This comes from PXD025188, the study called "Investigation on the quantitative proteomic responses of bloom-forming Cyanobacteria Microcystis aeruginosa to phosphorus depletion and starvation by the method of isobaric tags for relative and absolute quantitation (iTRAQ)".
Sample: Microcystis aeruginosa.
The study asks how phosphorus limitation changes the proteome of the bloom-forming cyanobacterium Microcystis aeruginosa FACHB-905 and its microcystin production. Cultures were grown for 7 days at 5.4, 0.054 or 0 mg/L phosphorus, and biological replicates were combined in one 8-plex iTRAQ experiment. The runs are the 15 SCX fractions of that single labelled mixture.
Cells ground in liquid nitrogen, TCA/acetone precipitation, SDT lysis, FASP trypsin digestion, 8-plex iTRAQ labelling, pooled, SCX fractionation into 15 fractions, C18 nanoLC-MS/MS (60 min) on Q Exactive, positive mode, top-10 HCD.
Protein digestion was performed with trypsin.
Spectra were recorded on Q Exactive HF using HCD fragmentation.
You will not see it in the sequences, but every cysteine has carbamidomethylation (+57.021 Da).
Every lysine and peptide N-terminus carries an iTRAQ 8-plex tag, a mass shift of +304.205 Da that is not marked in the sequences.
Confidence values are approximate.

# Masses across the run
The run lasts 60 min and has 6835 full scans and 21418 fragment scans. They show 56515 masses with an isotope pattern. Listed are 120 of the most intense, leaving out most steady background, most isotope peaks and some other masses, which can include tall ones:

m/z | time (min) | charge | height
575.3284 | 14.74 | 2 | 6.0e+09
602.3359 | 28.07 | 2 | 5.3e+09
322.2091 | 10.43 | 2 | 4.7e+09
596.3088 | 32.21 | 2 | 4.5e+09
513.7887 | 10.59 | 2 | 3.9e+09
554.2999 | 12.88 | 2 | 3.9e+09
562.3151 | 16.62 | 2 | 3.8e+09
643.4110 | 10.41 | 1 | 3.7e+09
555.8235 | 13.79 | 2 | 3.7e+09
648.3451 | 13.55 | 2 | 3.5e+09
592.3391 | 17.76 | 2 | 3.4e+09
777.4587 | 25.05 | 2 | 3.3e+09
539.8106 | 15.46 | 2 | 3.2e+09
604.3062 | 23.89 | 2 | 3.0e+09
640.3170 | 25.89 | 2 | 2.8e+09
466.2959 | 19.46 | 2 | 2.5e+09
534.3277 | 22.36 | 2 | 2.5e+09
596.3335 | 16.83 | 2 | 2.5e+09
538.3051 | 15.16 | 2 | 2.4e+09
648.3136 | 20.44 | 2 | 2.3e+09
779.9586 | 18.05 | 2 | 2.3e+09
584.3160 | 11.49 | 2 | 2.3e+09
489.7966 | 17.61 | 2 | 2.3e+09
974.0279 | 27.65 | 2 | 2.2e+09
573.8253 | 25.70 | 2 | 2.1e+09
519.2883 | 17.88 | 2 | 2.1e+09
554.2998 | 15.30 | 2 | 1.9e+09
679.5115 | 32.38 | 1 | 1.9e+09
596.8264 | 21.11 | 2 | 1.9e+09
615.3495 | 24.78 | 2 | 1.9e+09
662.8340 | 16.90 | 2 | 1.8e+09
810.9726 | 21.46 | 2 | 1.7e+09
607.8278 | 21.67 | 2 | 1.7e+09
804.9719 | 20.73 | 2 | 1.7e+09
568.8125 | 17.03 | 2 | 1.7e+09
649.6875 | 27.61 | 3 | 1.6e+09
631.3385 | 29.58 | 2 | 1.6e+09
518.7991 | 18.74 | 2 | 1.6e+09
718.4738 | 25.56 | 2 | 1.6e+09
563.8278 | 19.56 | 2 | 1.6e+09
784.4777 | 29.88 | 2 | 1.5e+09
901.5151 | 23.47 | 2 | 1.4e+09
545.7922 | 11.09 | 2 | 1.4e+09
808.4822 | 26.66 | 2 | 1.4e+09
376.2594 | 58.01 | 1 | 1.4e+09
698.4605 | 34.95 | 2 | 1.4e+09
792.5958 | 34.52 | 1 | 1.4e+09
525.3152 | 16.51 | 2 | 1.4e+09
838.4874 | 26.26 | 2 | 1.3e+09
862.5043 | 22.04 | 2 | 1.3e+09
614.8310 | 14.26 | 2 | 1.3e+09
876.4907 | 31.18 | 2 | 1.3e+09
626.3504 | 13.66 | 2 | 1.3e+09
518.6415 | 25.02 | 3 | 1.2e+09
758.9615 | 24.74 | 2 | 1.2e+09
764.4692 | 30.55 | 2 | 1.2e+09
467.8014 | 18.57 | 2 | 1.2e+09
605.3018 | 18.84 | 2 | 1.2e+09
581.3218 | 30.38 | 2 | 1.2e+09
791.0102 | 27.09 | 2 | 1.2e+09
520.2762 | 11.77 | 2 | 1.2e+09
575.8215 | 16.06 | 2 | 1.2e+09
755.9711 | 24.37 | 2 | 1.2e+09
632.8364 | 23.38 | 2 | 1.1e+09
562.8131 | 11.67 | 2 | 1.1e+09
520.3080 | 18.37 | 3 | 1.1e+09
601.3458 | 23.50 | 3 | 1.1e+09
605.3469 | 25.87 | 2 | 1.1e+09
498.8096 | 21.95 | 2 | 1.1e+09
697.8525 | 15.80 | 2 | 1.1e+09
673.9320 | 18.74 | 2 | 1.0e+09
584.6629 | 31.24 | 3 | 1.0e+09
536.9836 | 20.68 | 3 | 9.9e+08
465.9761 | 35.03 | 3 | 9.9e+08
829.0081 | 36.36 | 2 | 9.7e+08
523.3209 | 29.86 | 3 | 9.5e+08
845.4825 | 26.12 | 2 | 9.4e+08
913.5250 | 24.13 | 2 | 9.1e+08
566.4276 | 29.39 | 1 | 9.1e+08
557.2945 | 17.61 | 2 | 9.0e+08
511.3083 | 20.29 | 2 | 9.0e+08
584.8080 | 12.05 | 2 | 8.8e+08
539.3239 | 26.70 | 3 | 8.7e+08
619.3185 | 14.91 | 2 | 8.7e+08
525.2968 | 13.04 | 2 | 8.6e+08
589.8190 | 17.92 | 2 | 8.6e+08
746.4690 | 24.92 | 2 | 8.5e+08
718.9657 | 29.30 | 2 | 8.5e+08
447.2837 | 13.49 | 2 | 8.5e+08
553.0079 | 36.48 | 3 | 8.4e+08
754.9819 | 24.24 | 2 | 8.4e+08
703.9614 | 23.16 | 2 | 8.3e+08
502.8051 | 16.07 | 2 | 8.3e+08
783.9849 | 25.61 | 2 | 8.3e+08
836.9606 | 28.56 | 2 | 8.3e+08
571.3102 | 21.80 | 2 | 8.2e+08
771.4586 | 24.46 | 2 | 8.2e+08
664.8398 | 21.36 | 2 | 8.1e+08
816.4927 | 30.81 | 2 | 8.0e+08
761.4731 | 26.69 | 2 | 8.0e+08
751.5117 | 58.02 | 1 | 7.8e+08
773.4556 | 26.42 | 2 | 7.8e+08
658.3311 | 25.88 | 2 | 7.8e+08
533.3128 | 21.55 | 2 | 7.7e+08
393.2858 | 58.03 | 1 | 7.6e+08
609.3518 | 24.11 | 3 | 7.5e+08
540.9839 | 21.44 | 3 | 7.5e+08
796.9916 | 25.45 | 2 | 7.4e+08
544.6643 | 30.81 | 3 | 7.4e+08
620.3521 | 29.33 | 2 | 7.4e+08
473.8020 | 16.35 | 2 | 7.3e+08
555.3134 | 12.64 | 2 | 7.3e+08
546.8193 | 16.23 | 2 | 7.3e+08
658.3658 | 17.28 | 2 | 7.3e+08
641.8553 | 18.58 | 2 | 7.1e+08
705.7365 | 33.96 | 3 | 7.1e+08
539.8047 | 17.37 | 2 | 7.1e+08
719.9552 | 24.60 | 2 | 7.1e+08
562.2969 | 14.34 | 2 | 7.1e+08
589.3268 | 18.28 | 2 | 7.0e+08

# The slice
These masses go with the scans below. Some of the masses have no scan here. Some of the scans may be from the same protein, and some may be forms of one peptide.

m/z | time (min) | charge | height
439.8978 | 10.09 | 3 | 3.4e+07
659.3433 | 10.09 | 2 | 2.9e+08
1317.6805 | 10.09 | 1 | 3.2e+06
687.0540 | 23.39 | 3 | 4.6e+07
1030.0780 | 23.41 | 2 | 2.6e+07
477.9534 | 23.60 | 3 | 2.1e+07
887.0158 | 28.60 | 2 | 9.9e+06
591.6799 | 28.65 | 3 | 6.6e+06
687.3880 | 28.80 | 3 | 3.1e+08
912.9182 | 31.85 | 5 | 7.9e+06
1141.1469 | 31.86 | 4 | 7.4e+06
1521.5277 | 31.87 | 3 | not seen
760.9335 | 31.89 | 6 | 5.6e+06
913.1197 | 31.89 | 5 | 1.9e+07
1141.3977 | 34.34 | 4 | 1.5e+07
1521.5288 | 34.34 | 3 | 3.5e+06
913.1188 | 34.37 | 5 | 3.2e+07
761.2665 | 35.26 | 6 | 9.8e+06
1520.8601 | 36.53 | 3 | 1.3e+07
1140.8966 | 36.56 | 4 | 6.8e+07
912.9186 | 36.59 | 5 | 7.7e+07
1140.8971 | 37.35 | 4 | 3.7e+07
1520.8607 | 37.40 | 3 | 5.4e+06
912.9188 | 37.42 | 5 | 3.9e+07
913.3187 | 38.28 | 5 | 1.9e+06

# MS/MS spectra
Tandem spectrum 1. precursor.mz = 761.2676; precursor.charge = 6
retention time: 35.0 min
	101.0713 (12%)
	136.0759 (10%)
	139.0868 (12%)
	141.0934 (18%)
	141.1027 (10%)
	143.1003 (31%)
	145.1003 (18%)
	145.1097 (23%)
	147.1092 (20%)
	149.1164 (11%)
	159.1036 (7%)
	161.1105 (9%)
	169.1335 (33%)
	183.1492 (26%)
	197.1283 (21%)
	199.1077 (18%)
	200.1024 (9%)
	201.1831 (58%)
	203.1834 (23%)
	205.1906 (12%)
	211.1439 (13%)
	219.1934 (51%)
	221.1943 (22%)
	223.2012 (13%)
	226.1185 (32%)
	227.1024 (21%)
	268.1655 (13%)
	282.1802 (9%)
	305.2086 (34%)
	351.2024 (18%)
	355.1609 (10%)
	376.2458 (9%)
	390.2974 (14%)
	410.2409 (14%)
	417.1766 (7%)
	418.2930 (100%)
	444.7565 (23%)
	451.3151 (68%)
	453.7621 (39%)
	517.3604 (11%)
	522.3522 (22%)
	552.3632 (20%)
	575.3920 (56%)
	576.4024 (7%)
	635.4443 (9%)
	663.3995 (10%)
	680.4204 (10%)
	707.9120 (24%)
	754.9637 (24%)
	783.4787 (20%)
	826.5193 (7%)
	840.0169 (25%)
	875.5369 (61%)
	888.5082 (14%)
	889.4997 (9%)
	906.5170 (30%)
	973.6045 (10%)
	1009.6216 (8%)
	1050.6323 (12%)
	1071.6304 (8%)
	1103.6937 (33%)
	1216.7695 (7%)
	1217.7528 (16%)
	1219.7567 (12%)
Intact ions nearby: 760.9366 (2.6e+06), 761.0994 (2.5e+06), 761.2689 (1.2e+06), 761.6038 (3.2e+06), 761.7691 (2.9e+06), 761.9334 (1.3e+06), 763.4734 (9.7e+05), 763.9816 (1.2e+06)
Putative peptide: IVSIKPFN[+0.9840]GIAPVATVSSASTPQPIAQSSPVPEQTK at M+2
Estimated confidence: 0.90
Other possibilities: -
Explained peaks: y1 451.3151, y2 552.3632, y3 680.4204, y5 906.5170, y5^2 453.7621, b1 418.2930, b2 517.3604, b5^2 575.3920, b8^2 754.9637, b9^2 783.4787, b10^2 840.0169, b11^2 875.5369, b13^2 973.6045, y3-NH3 663.3995, y5-H2O 888.5082, y5-NH3 889.4997, y5-H2O^2 444.7565, b15-H2O^2 1050.6323, a1 390.2974, a3 576.4024, int PV-CO 169.1335, int PI-CO 183.1492, int PV 197.1283, int TP 199.1077, int AQ 200.1024, int PI 211.1439, int PQ 226.1185, int PE 227.1024, int APV 268.1655, int IAP 282.1802, int PEQ 355.1609, int QPIA 410.2409, int PFN[+0.9840]G 417.1766, imm Q 101.0713, whole tag 305.2086

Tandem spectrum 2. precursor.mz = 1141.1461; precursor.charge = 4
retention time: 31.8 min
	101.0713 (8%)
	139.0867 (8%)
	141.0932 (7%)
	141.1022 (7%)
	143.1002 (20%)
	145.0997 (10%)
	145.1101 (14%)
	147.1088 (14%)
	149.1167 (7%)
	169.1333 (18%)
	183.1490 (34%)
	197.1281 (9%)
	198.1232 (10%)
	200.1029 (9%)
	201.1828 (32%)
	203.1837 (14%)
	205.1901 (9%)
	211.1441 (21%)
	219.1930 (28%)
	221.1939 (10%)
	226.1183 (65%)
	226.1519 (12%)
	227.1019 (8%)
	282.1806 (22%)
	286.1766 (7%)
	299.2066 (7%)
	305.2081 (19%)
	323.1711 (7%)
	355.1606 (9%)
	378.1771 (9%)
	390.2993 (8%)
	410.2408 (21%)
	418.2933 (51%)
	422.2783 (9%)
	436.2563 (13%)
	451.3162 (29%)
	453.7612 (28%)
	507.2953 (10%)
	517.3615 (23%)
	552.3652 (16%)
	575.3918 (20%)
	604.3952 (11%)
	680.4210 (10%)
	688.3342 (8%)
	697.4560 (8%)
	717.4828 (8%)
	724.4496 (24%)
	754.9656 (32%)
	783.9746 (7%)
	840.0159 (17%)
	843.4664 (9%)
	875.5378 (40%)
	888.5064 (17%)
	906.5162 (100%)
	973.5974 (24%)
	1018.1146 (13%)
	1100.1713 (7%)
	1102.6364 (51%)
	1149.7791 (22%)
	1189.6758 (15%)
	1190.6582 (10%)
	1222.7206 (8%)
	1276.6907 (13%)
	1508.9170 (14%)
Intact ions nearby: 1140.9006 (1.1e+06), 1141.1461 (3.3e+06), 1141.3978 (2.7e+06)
Putative peptide: IVSIKPFN[+0.9840]GIAPVATVSSASTPQPIAQSSPVPEQTK at M+1
Estimated confidence: 0.85
Other possibilities: -
Explained peaks: y1 451.3162, y2 552.3652, y3 680.4210, y5 906.5162, y5^2 453.7612, y7 1102.6364, y8 1189.6758, y9 1276.6907, y13^2 843.4664, b1 418.2933, b2 517.3615, b3 604.3952, b4 717.4828, b5 1149.7791, b5^2 575.3918, b7^2 697.4560, b8 1508.9170, b8^2 754.9656, b10^2 840.0159, b11^2 875.5378, b13^2 973.5974, y5-H2O 888.5064, b16-H2O^2 1100.1713, b19-H2O^2 1222.7206, a1 390.2993, int PV-CO 169.1333, int PI-CO 183.1490, int PV 197.1281, int PQ-CO 198.1232, int AQ 200.1029, int PI 211.1441, int PQ 226.1183, int PE 227.1019, int IAP 282.1806, int PQP 323.1711, int PEQ 355.1606, int QPIA 410.2408, int PQPI 436.2563, imm Q 101.0713

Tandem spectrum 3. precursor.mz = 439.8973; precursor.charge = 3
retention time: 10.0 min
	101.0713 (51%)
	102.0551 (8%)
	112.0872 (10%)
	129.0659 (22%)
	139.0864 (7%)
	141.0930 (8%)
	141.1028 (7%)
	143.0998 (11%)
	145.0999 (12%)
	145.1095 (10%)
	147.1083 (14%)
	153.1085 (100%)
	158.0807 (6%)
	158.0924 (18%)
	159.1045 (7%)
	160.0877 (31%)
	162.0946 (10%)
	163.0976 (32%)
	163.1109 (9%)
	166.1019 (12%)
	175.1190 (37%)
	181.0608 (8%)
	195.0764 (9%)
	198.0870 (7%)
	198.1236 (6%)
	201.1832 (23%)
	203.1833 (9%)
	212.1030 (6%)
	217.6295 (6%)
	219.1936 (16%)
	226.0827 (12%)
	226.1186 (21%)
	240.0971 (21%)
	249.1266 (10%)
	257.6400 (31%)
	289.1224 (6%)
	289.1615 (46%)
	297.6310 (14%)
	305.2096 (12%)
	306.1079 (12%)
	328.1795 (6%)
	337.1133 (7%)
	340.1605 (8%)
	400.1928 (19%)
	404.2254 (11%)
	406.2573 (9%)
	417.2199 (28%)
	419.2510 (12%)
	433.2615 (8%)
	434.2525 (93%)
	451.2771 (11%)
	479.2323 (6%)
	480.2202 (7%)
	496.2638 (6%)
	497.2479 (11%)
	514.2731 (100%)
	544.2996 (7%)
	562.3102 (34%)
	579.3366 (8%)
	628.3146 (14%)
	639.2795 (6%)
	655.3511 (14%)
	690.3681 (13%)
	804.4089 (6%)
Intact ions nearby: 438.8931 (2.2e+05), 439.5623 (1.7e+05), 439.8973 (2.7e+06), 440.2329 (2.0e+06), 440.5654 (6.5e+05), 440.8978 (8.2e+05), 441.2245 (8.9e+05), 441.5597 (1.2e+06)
Putative peptide: EQQNPQGGR
Estimated confidence: 0.99
Other possibilities: -
Explained peaks: y1 175.1190, y3 289.1615, y4 417.2199, y5 514.2731, y5^2 257.6400, y6 628.3146, b1 434.2525, b2 562.3102, b3 690.3681, b4 804.4089, y1-NH3 158.0924, y4-NH3 400.1928, y5-NH3 497.2479, y5-NH3^2 249.1266, b2-H2O 544.2996, a1 406.2573, int PQ-CO 198.1236, int NP 212.1030, int PQ 226.1186, int QNP 340.1605, imm Q 101.0713, imm E 102.0551, imm R-NH3 112.0872, whole tag 305.2096

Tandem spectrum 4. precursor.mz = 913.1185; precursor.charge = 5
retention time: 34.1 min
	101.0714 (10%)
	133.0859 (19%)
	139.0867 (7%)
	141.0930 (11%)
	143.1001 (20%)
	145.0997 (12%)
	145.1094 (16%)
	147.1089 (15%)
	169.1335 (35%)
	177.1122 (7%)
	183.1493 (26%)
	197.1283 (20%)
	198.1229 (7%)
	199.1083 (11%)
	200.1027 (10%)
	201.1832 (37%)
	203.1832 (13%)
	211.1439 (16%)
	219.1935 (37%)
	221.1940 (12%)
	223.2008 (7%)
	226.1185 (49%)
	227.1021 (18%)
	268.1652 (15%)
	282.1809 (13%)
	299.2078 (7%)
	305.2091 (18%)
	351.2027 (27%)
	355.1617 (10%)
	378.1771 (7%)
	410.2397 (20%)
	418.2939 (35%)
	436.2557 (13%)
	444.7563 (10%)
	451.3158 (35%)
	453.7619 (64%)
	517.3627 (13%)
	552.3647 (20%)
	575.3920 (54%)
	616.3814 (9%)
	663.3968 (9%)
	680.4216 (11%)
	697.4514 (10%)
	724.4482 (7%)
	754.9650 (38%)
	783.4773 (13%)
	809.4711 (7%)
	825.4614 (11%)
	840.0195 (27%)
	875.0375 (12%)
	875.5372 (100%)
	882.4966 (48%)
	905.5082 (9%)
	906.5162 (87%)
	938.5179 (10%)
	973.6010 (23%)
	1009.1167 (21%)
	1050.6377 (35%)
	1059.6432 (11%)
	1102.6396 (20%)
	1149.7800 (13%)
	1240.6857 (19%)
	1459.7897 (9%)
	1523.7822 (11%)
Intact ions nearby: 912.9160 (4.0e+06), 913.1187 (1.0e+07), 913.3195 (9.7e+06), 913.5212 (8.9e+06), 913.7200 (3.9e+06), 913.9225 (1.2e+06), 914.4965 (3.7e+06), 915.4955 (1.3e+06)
Putative peptide: IVSIKPFN[+0.9840]GIAPVATVSSASTPQPIAQSSPVPEQTK at M+1
Estimated confidence: 0.85
Other possibilities: -
Explained peaks: y1 451.3158, y2 552.3647, y3 680.4216, y4 809.4711, y5 906.5162, y5^2 453.7619, y7 1102.6396, b1 418.2939, b2 517.3627, b5 1149.7800, b5^2 575.3920, b7^2 697.4514, b8^2 754.9650, b9^2 783.4773, b10^2 840.0195, b11^2 875.5372, b13^2 973.6010, b14^2 1009.1167, b15^2 1059.6432, y3-NH3 663.3968, y5-H2O^2 444.7563, b15-H2O^2 1050.6377, int PV-CO 169.1335, int PI-CO 183.1493, int PV 197.1283, int PQ-CO 198.1229, int TP 199.1083, int AQ 200.1027, int PI 211.1439, int PQ 226.1185, int PE 227.1021, int APV 268.1652, int IAP 282.1809, int PEQ 355.1617, int QPIA 410.2397, int PQPI 436.2557, imm Q 101.0714, whole tag 305.2091

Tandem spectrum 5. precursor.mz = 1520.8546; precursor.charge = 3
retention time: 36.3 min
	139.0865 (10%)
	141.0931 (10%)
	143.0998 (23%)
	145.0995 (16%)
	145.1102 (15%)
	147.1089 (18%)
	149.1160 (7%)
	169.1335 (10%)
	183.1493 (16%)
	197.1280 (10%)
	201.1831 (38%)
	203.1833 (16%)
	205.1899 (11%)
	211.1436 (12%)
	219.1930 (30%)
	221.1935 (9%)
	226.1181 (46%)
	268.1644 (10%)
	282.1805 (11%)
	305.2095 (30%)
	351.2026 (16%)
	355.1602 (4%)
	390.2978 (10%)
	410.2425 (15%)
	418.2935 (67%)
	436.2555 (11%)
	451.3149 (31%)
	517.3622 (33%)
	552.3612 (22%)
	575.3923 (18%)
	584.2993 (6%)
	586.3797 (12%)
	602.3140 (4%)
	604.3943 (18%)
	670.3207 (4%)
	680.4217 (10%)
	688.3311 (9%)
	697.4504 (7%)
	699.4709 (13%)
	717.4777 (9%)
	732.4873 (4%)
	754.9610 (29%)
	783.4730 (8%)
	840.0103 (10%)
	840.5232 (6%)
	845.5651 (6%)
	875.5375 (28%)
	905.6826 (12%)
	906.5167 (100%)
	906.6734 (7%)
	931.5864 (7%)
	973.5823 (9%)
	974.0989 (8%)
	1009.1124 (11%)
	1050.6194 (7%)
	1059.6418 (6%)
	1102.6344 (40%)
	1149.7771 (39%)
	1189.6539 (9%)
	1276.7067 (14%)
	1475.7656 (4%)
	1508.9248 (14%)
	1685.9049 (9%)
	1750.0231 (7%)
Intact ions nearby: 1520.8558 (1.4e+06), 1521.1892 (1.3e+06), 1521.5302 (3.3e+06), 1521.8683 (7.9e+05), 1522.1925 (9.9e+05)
Putative peptide: IVSIKPFN[+0.9840]GIAPVATVSSASTPQPIAQSSPVPEQTK
Estimated confidence: 0.98
Other possibilities: -
Explained peaks: y1 451.3149, y2 552.3612, y3 680.4217, y5 906.5167, y7 1102.6344, y8 1189.6539, y9 1276.7067, y13 1685.9049, b1 418.2935, b2 517.3622, b3 604.3943, b4 717.4777, b5 1149.7771, b5^2 575.3923, b7^2 697.4504, b8 1508.9248, b8^2 754.9610, b9^2 783.4730, b10^2 840.0103, b11^2 875.5375, b13^2 973.5823, b14^2 1009.1124, b15^2 1059.6418, b3-H2O 586.3797, b4-H2O 699.4709, b15-H2O^2 1050.6194, a1 390.2978, int PV-CO 169.1335, int PI-CO 183.1493, int PV 197.1280, int PI 211.1436, int PQ 226.1181, int APV 268.1644, int IAP 282.1805, int PEQ 355.1602, int PQPI 436.2555, int PIAQSS 584.2993, int VSIK 732.4873, whole tag 305.2095

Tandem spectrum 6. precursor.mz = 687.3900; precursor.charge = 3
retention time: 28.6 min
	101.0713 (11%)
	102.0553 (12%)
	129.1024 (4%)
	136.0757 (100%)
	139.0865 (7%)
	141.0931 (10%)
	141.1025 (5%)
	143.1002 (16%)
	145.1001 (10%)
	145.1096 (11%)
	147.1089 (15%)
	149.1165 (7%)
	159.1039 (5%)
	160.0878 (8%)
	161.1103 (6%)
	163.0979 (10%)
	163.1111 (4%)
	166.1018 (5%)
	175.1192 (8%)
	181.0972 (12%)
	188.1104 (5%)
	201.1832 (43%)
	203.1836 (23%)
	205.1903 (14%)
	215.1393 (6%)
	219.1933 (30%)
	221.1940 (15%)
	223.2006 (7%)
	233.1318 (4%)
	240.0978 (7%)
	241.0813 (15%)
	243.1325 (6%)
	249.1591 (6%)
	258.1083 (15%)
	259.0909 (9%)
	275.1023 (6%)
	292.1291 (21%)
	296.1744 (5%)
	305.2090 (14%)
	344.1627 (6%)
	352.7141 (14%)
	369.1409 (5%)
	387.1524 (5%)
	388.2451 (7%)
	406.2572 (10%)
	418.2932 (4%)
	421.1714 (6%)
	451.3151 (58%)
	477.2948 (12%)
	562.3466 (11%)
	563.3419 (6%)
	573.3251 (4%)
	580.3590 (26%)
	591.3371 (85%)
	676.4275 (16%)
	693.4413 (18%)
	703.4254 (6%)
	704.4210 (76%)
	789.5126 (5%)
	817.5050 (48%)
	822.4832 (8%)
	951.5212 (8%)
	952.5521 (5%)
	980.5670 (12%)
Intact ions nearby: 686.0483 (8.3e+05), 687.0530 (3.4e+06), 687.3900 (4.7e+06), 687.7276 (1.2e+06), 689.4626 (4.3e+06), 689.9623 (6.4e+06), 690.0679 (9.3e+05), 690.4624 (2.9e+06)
Putative peptide: TANILYQEELEK at M+1
Estimated confidence: 0.99
Other possibilities: -
Explained peaks: y1 451.3151, y2 580.3590, y3 693.4413, y4 822.4832, y5 951.5212, b1 406.2572, b2 477.2948, b3 591.3371, b4 704.4210, b5 817.5050, b6 980.5670, y2-H2O 562.3466, b3-H2O 573.3251, a3 563.3419, a4 676.4275, a5 789.5126, int EL-CO 215.1393, int QE-H2O 240.0978, int EE-H2O 241.0813, int EL 243.1325, int QE 258.1083, int EE 259.0909, int YQ 292.1291, int YQE 421.1714, imm Q 101.0713, imm E 102.0553, imm Y 136.0757, whole tag 305.2090

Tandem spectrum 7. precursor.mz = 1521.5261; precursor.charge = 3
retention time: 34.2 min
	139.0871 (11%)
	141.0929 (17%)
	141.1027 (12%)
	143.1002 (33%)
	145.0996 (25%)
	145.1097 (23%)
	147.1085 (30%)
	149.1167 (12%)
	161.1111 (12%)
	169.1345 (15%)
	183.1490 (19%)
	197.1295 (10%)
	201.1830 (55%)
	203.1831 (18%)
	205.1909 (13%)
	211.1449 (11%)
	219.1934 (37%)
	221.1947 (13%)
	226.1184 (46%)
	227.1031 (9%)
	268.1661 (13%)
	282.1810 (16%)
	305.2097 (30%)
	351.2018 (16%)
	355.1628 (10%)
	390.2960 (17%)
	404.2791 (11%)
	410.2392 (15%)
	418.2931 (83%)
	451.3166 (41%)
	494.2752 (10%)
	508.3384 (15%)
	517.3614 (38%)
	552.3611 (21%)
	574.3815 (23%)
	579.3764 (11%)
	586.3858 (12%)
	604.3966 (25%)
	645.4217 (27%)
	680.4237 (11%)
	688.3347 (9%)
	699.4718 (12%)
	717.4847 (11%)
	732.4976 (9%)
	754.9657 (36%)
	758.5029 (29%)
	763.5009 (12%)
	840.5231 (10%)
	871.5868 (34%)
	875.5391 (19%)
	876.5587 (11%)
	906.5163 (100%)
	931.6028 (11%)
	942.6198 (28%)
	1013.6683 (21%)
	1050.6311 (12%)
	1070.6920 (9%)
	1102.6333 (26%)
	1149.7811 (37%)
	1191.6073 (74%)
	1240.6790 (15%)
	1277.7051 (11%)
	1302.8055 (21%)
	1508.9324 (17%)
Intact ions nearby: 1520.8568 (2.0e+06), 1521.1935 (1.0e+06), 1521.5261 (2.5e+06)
Putative peptide: IVSIKPFN[+0.9840]GIAPVATVSSASTPQPIAQSSPVPEQTK at M+2
Estimated confidence: 0.90
Other possibilities: -
Explained peaks: y1 451.3166, y2 552.3611, y3 680.4237, y5 906.5163, y7 1102.6333, b1 418.2931, b2 517.3614, b3 604.3966, b4 717.4847, b5 1149.7811, b8 1508.9324, b8^2 754.9657, b11^2 875.5391, b3-H2O 586.3858, b4-H2O 699.4718, b15-H2O^2 1050.6311, a1 390.2960, int APV 268.1661, int IAP 282.1810, int PEQ 355.1628, int QPIA 410.2392, whole tag 305.2097

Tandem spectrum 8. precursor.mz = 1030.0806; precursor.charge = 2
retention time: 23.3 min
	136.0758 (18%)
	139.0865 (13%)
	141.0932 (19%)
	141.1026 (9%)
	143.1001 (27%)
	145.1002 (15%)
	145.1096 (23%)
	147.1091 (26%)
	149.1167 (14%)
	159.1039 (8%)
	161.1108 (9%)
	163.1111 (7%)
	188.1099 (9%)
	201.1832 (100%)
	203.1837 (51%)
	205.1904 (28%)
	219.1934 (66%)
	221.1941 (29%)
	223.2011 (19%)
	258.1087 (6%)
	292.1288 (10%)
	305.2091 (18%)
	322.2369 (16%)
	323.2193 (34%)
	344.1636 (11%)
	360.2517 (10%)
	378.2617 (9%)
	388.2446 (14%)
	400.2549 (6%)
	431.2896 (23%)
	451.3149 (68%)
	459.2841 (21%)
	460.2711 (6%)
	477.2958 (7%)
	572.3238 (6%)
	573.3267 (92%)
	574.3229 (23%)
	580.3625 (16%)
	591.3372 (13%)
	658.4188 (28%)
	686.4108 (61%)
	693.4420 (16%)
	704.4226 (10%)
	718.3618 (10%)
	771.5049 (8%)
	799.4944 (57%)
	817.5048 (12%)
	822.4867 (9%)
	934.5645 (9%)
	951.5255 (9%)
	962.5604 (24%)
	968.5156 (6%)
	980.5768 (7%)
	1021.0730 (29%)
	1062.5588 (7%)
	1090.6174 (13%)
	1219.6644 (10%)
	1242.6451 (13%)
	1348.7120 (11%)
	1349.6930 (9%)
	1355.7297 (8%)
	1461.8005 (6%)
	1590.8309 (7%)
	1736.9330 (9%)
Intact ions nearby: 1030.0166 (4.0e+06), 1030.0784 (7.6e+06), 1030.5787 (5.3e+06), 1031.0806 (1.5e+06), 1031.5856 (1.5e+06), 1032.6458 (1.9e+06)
Putative peptide: TANILYQEELEK
Estimated confidence: 0.99
Other possibilities: -
Explained peaks: y1 451.3149, y2 580.3625, y3 693.4420, y4 822.4867, y5 951.5255, y7 1242.6451, y8 1355.7297, b2 477.2958, b3 591.3372, b4 704.4226, b5 817.5048, b6 980.5768, y6-NH3 1062.5588, b2-H2O 459.2841, b3-H2O 573.3267, b4-H2O 686.4108, b5-H2O 799.4944, b6-H2O 962.5604, b7-H2O 1090.6174, b8-H2O 1219.6644, b9-NH3 1349.6930, b11-H2O 1590.8309, a1 378.2617, parent-H2O^2 1021.0730, int QE 258.1087, int YQ 292.1288, imm Y 136.0758, whole tag 305.2091

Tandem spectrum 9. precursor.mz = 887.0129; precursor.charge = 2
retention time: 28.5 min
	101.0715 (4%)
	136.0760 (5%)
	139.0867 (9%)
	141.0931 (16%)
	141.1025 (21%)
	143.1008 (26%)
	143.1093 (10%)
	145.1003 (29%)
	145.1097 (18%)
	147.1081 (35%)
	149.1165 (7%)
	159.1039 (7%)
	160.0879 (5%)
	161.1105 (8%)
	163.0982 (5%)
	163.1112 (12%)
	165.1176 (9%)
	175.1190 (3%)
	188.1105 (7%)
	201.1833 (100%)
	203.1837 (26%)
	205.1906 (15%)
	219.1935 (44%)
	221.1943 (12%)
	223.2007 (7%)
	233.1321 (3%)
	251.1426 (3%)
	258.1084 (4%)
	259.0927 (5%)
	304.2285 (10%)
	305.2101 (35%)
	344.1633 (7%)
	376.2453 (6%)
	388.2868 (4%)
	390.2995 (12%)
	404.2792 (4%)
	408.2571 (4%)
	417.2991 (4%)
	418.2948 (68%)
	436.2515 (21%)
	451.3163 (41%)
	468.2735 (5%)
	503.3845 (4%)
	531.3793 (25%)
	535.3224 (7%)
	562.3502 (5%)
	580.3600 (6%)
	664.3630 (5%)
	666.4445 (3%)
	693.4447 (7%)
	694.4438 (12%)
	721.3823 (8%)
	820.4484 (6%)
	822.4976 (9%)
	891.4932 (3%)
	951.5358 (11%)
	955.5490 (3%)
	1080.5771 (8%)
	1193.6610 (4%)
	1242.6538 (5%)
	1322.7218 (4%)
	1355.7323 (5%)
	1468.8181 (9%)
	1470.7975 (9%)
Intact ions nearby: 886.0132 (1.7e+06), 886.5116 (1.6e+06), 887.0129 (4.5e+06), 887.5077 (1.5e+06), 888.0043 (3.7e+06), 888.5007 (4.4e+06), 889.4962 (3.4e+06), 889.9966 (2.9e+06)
Relative to scan 8, the neutral mass is about 286.14 Da lighter. Recurring here: that scan's y1, y2, y3, y7 and y8. Moved by the same mass: that scan's b4 to 418.2948 (b1 here), b5 to 531.3793 (b2 here), b6 to 694.4438 (b3 here).
Putative peptide: ILYQEELEK
Estimated confidence: 0.99
Other possibilities: -
Explained peaks: y1 451.3163, y2 580.3600, y3 693.4447, y7 1242.6538, y8 1355.7323, b1 418.2948, b2 531.3793, b3 694.4438, b4 822.4976, b5 951.5358, b6 1080.5771, b7 1193.6610, b8 1322.7218, y2-H2O 562.3502, a1 390.2995, a2 503.3845, a3 666.4445, imm Q 101.0715, imm Y 136.0760, whole tag 305.2101

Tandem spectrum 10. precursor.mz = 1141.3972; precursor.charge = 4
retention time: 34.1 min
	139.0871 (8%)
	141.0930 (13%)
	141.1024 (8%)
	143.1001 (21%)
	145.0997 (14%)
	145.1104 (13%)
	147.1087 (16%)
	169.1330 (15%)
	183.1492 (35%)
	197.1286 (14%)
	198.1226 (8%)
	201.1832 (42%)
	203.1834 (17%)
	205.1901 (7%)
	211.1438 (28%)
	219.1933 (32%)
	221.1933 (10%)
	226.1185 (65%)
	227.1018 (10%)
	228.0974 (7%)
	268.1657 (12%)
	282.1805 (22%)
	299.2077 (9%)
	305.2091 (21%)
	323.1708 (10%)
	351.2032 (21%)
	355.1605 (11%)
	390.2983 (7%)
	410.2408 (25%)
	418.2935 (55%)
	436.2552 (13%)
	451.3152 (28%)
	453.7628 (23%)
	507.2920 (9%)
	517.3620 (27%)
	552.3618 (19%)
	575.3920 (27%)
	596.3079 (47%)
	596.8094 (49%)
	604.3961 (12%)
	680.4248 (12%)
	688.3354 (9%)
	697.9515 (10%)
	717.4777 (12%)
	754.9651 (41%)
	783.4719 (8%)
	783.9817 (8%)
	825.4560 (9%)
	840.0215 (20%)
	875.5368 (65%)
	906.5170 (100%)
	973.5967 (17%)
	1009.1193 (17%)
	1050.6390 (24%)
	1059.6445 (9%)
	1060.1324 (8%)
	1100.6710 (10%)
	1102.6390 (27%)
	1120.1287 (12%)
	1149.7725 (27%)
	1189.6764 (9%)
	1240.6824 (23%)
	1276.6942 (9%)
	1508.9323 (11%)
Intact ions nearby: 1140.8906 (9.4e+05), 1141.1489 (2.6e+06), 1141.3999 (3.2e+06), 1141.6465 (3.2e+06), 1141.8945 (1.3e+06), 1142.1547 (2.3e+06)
Putative peptide: IVSIKPFN[+0.9840]GIAPVATVSSASTPQPIAQSSPVPEQTK at M+2
Estimated confidence: 0.90
Other possibilities: -
Explained peaks: y1 451.3152, y2 552.3618, y3 680.4248, y5 906.5170, y5^2 453.7628, y7 1102.6390, y8 1189.6764, y9 1276.6942, b1 418.2935, b2 517.3620, b3 604.3961, b4 717.4777, b5 1149.7725, b5^2 575.3920, b8 1508.9323, b8^2 754.9651, b9^2 783.4719, b10^2 840.0215, b11^2 875.5368, b13^2 973.5967, b14^2 1009.1193, b15^2 1059.6445, b15-H2O^2 1050.6390, b16-NH3^2 1100.6710, a1 390.2983, int PV-CO 169.1330, int PI-CO 183.1492, int PV 197.1286, int PQ-CO 198.1226, int PI 211.1438, int PQ 226.1185, int PE 227.1018, int APV 268.1657, int IAP 282.1805, int PQP 323.1708, int PEQ 355.1605, int QPIA 410.2408, int PQPI 436.2552, int PQPIA 507.2920, whole tag 305.2091

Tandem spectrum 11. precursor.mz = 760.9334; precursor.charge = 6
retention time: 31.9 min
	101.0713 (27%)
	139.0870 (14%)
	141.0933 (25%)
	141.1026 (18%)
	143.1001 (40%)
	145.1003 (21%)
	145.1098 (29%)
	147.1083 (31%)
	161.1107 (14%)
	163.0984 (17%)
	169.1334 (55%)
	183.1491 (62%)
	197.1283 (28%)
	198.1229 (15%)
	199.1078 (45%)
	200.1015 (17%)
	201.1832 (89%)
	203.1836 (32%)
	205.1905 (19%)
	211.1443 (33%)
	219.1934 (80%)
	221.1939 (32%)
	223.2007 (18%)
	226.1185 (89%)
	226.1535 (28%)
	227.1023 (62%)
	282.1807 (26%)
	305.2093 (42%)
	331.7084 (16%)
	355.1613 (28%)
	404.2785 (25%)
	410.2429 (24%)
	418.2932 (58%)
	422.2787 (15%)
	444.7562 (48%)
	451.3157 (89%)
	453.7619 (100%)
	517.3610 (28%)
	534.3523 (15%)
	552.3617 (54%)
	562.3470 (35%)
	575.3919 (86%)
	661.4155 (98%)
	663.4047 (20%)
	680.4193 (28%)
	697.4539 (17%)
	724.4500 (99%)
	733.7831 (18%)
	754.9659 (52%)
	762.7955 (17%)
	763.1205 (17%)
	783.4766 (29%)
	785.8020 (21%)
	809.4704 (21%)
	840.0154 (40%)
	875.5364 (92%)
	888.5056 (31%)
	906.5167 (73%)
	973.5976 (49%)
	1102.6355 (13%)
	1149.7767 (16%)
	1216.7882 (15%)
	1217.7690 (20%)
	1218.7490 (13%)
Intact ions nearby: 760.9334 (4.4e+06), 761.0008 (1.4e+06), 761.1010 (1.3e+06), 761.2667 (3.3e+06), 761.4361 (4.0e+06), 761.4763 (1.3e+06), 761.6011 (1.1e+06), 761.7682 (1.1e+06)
The same neutral mass as scan 5, in a different charge state, but 4 min earlier. The peaks in common include scan 5's b10^2, b11^2, b13^2, y1, y2, y3, y5 and y7.
Putative peptide: IVSIKPFN[+0.9840]GIAPVATVSSASTPQPIAQSSPVPEQTK
Estimated confidence: 0.90
Other possibilities: -
Explained peaks: y1 451.3157, y2 552.3617, y3 680.4193, y4 809.4704, y5 906.5167, y5^2 453.7619, y7 1102.6355, b1 418.2932, b2 517.3610, b5 1149.7767, b5^2 575.3919, b7^2 697.4539, b8^2 754.9659, b9^2 783.4766, b10^2 840.0154, b11^2 875.5364, b13^2 973.5976, y2-H2O 534.3523, y3-H2O^2 331.7084, y5-H2O 888.5056, y5-H2O^2 444.7562, int PV-CO 169.1334, int PI-CO 183.1491, int PV 197.1283, int PQ-CO 198.1229, int TP 199.1078, int AQ 200.1015, int PI 211.1443, int PQ 226.1185, int PE 227.1023, int IAP 282.1807, int PEQ 355.1613, imm Q 101.0713, whole tag 305.2093

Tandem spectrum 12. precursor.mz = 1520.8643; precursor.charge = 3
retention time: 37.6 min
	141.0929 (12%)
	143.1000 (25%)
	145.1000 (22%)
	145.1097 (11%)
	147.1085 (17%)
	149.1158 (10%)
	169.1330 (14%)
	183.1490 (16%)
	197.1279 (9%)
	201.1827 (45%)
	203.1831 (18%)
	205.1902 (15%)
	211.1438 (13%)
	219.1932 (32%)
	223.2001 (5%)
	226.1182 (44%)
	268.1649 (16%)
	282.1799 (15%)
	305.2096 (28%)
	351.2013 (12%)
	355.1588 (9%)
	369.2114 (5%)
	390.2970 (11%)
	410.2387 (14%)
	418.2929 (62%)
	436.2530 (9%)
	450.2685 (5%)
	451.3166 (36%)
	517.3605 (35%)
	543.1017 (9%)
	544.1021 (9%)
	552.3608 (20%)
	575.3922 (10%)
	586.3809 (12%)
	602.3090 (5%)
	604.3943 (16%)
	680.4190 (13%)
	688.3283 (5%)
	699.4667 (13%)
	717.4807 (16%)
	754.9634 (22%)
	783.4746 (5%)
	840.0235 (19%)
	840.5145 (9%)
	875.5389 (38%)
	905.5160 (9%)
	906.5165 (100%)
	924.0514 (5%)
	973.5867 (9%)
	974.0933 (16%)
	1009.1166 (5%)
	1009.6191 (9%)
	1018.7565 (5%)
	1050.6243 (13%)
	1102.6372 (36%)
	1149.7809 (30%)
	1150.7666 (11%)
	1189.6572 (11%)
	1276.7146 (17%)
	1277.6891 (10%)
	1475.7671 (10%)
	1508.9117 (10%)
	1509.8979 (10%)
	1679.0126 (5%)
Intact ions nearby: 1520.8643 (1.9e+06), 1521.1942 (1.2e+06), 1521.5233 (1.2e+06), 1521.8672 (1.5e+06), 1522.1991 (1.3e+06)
The same neutral mass as scan 11, in a different charge state, but 6 min later. Shared peaks include that scan's b10^2, b11^2, b13^2, y1, y2, y3, y5 and y7.
Putative peptide: IVSIKPFN[+0.9840]GIAPVATVSSASTPQPIAQSSPVPEQTK
Estimated confidence: 0.95
Other possibilities: -
Explained peaks: y1 451.3166, y2 552.3608, y3 680.4190, y5 906.5165, y7 1102.6372, y8 1189.6572, y9 1276.7146, y11 1475.7671, b1 418.2929, b2 517.3605, b3 604.3943, b4 717.4807, b5 1149.7809, b5^2 575.3922, b8 1508.9117, b8^2 754.9634, b9^2 783.4746, b10 1679.0126, b10^2 840.0235, b11^2 875.5389, b12^2 924.0514, b13^2 973.5867, b14^2 1009.1166, b3-H2O 586.3809, b4-H2O 699.4667, b15-H2O^2 1050.6243, a1 390.2970, int PV-CO 169.1330, int PI-CO 183.1490, int PV 197.1279, int PI 211.1438, int PQ 226.1182, int APV 268.1649, int IAP 282.1799, int PEQ 355.1588, int PVAT 369.2114, int QPIA 410.2387, int PQPI 436.2530, whole tag 305.2096, b13^2 iso1 974.0933, b14^2 iso1 1009.6191

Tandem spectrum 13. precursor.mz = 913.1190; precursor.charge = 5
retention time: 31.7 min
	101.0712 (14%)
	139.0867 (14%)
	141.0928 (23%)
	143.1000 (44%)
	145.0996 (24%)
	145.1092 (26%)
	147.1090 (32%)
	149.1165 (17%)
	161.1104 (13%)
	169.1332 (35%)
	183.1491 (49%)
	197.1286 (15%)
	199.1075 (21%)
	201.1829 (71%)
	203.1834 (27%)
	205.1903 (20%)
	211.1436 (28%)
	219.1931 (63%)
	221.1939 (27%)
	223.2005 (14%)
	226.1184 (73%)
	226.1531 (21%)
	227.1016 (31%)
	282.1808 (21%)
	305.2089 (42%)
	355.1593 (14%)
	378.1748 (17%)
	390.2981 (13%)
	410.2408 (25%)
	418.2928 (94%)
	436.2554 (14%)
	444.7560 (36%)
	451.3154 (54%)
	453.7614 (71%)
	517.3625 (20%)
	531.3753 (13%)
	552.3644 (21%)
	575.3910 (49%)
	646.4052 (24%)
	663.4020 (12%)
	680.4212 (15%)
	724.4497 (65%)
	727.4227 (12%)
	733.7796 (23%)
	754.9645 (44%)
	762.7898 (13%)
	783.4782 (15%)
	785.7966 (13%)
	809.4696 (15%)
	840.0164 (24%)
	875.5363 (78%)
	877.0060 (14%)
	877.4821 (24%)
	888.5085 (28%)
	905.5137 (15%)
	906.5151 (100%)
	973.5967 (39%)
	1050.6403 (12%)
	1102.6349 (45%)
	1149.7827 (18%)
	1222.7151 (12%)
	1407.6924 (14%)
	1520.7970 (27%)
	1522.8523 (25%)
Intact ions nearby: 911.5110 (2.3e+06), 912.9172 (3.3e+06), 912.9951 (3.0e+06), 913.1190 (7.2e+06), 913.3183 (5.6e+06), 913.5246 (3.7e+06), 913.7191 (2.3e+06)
Putative peptide: IVSIKPFN[+0.9840]GIAPVATVSSASTPQPIAQSSPVPEQTK at M+1
Estimated confidence: 0.85
Other possibilities: -
Explained peaks: y1 451.3154, y2 552.3644, y3 680.4212, y4 809.4696, y5 906.5151, y5^2 453.7614, y7 1102.6349, b1 418.2928, b2 517.3625, b5 1149.7827, b5^2 575.3910, b8^2 754.9645, b9^2 783.4782, b10^2 840.0164, b11^2 875.5363, b13^2 973.5967, y5-H2O 888.5085, y5-H2O^2 444.7560, b15-H2O^2 1050.6403, b19-H2O^2 1222.7151, a1 390.2981, int PV-CO 169.1332, int PI-CO 183.1491, int PV 197.1286, int TP 199.1075, int PI 211.1436, int PQ 226.1184, int PE 227.1016, int IAP 282.1808, int PEQ 355.1593, int QPIA 410.2408, int PQPI 436.2554, imm Q 101.0712, whole tag 305.2089

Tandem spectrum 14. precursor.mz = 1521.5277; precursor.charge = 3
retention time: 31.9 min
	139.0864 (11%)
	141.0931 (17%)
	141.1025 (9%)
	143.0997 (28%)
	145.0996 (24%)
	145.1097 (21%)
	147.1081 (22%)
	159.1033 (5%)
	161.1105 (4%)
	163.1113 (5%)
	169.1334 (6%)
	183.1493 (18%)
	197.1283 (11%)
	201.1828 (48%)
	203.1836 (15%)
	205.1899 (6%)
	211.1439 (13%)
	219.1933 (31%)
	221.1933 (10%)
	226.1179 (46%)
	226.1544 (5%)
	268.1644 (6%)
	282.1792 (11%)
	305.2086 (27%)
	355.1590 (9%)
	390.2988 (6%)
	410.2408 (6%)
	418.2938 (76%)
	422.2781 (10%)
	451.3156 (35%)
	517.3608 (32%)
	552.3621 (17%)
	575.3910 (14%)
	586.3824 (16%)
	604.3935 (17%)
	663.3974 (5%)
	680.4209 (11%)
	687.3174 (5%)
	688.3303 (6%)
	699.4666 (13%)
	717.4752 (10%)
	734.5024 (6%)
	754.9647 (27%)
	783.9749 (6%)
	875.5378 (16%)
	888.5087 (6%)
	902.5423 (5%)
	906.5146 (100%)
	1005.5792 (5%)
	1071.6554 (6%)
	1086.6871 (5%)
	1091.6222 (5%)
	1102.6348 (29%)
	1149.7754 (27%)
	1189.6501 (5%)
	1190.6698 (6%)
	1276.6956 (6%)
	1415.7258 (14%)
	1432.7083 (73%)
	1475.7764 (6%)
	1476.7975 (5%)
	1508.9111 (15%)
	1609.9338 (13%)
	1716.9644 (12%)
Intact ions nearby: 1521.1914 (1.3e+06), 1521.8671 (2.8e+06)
Putative peptide: IVSIKPFN[+0.9840]GIAPVATVSSASTPQPIAQSSPVPEQTK at M+2
Estimated confidence: 0.90
Other possibilities: -
Explained peaks: y1 451.3156, y2 552.3621, y3 680.4209, y5 906.5146, y6 1005.5792, y7 1102.6348, y9 1276.6956, b1 418.2938, b2 517.3608, b3 604.3935, b4 717.4752, b5 1149.7754, b5^2 575.3910, b8 1508.9111, b8^2 754.9647, b11^2 875.5378, y3-NH3 663.3974, y5-H2O 888.5087, b3-H2O 586.3824, b4-H2O 699.4666, a1 390.2988, int PV-CO 169.1334, int PI-CO 183.1493, int PV 197.1283, int PI 211.1439, int PQ 226.1179, int APV 268.1644, int IAP 282.1792, int PEQ 355.1590, whole tag 305.2086

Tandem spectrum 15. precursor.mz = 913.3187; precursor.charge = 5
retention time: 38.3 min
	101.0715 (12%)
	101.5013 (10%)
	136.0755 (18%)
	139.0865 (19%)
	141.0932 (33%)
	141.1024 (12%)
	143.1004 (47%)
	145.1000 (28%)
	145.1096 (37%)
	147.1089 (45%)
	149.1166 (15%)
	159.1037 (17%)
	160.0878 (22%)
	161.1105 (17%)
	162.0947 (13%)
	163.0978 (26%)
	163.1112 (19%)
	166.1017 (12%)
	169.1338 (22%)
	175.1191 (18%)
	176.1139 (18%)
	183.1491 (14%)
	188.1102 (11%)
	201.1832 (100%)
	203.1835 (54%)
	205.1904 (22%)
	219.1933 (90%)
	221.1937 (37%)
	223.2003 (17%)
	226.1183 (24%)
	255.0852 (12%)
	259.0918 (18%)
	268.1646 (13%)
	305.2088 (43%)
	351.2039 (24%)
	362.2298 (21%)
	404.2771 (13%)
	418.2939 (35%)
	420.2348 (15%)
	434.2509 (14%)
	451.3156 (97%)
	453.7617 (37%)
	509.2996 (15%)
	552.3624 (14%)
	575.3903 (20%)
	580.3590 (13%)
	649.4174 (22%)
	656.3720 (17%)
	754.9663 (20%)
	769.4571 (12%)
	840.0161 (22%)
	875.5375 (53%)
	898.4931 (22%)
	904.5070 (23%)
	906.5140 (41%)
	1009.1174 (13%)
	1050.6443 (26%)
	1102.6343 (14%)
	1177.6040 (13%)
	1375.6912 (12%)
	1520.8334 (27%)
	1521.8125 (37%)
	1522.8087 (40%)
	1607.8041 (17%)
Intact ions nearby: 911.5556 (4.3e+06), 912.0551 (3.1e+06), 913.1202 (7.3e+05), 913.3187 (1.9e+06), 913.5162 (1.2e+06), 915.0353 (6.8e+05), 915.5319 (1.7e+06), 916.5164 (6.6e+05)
Putative peptide: IVSIKPFN[+0.9840]GIAPVATVSSASTPQPIAQSSPVPEQTK at M+2
Estimated confidence: 0.90
Other possibilities: -
Explained peaks: y1 451.3156, y2 552.3624, y5 906.5140, y5^2 453.7617, y7 1102.6343, b1 418.2939, b5^2 575.3903, b8^2 754.9663, b10^2 840.0161, b11^2 875.5375, b14^2 1009.1174, y14-H2O^2 898.4931, int APV 268.1646, imm Q 101.0715, whole tag 305.2088

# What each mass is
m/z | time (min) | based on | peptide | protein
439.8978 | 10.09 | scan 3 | EQQNPQGGR | petH
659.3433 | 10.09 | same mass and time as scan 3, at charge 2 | EQQNPQGGR | petH
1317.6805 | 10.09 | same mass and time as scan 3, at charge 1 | EQQNPQGGR | petH
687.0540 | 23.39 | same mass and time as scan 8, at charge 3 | TANILYQEELEK | petH
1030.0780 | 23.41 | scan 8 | TANILYQEELEK | petH
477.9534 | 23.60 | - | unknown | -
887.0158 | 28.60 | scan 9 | ILYQEELEK | petH
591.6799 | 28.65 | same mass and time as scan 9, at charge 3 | ILYQEELEK | petH
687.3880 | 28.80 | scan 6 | TANILYQEELEK at M+1 | petH
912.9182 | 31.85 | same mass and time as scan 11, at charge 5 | IVSIKPFN[+0.9840]GIAPVATVSSASTPQPIAQSSPVPEQTK | petH
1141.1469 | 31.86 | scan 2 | IVSIKPFN[+0.9840]GIAPVATVSSASTPQPIAQSSPVPEQTK at M+1 | petH
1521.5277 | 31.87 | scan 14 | IVSIKPFN[+0.9840]GIAPVATVSSASTPQPIAQSSPVPEQTK at M+2 | petH
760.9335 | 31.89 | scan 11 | IVSIKPFN[+0.9840]GIAPVATVSSASTPQPIAQSSPVPEQTK | petH
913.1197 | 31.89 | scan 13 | IVSIKPFN[+0.9840]GIAPVATVSSASTPQPIAQSSPVPEQTK at M+1 | petH
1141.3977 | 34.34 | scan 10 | IVSIKPFN[+0.9840]GIAPVATVSSASTPQPIAQSSPVPEQTK at M+2 | petH
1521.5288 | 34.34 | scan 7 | IVSIKPFN[+0.9840]GIAPVATVSSASTPQPIAQSSPVPEQTK at M+2 | petH
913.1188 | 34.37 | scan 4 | IVSIKPFN[+0.9840]GIAPVATVSSASTPQPIAQSSPVPEQTK at M+1 | petH
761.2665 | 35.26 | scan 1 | IVSIKPFN[+0.9840]GIAPVATVSSASTPQPIAQSSPVPEQTK at M+2 | petH
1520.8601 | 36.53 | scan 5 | IVSIKPFN[+0.9840]GIAPVATVSSASTPQPIAQSSPVPEQTK | petH
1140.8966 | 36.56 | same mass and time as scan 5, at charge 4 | IVSIKPFN[+0.9840]GIAPVATVSSASTPQPIAQSSPVPEQTK | petH
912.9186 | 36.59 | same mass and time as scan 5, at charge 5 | IVSIKPFN[+0.9840]GIAPVATVSSASTPQPIAQSSPVPEQTK | petH
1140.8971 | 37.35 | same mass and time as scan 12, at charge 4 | IVSIKPFN[+0.9840]GIAPVATVSSASTPQPIAQSSPVPEQTK | petH
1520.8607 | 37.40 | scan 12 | IVSIKPFN[+0.9840]GIAPVATVSSASTPQPIAQSSPVPEQTK | petH
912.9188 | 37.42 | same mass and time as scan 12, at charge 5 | IVSIKPFN[+0.9840]GIAPVATVSSASTPQPIAQSSPVPEQTK | petH
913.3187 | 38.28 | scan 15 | IVSIKPFN[+0.9840]GIAPVATVSSASTPQPIAQSSPVPEQTK at M+2 | petH

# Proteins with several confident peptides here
- Scans 1, 2, 3, 4, 5, 6, 7, 8, 9, 10, 11, 12, 13, 14 and 15: 4 peptides of Ferredoxin--NADP reductase (petH, B0JT35). These scans cover residues 62-97, 292-303 and 321-329 of its 399 residues.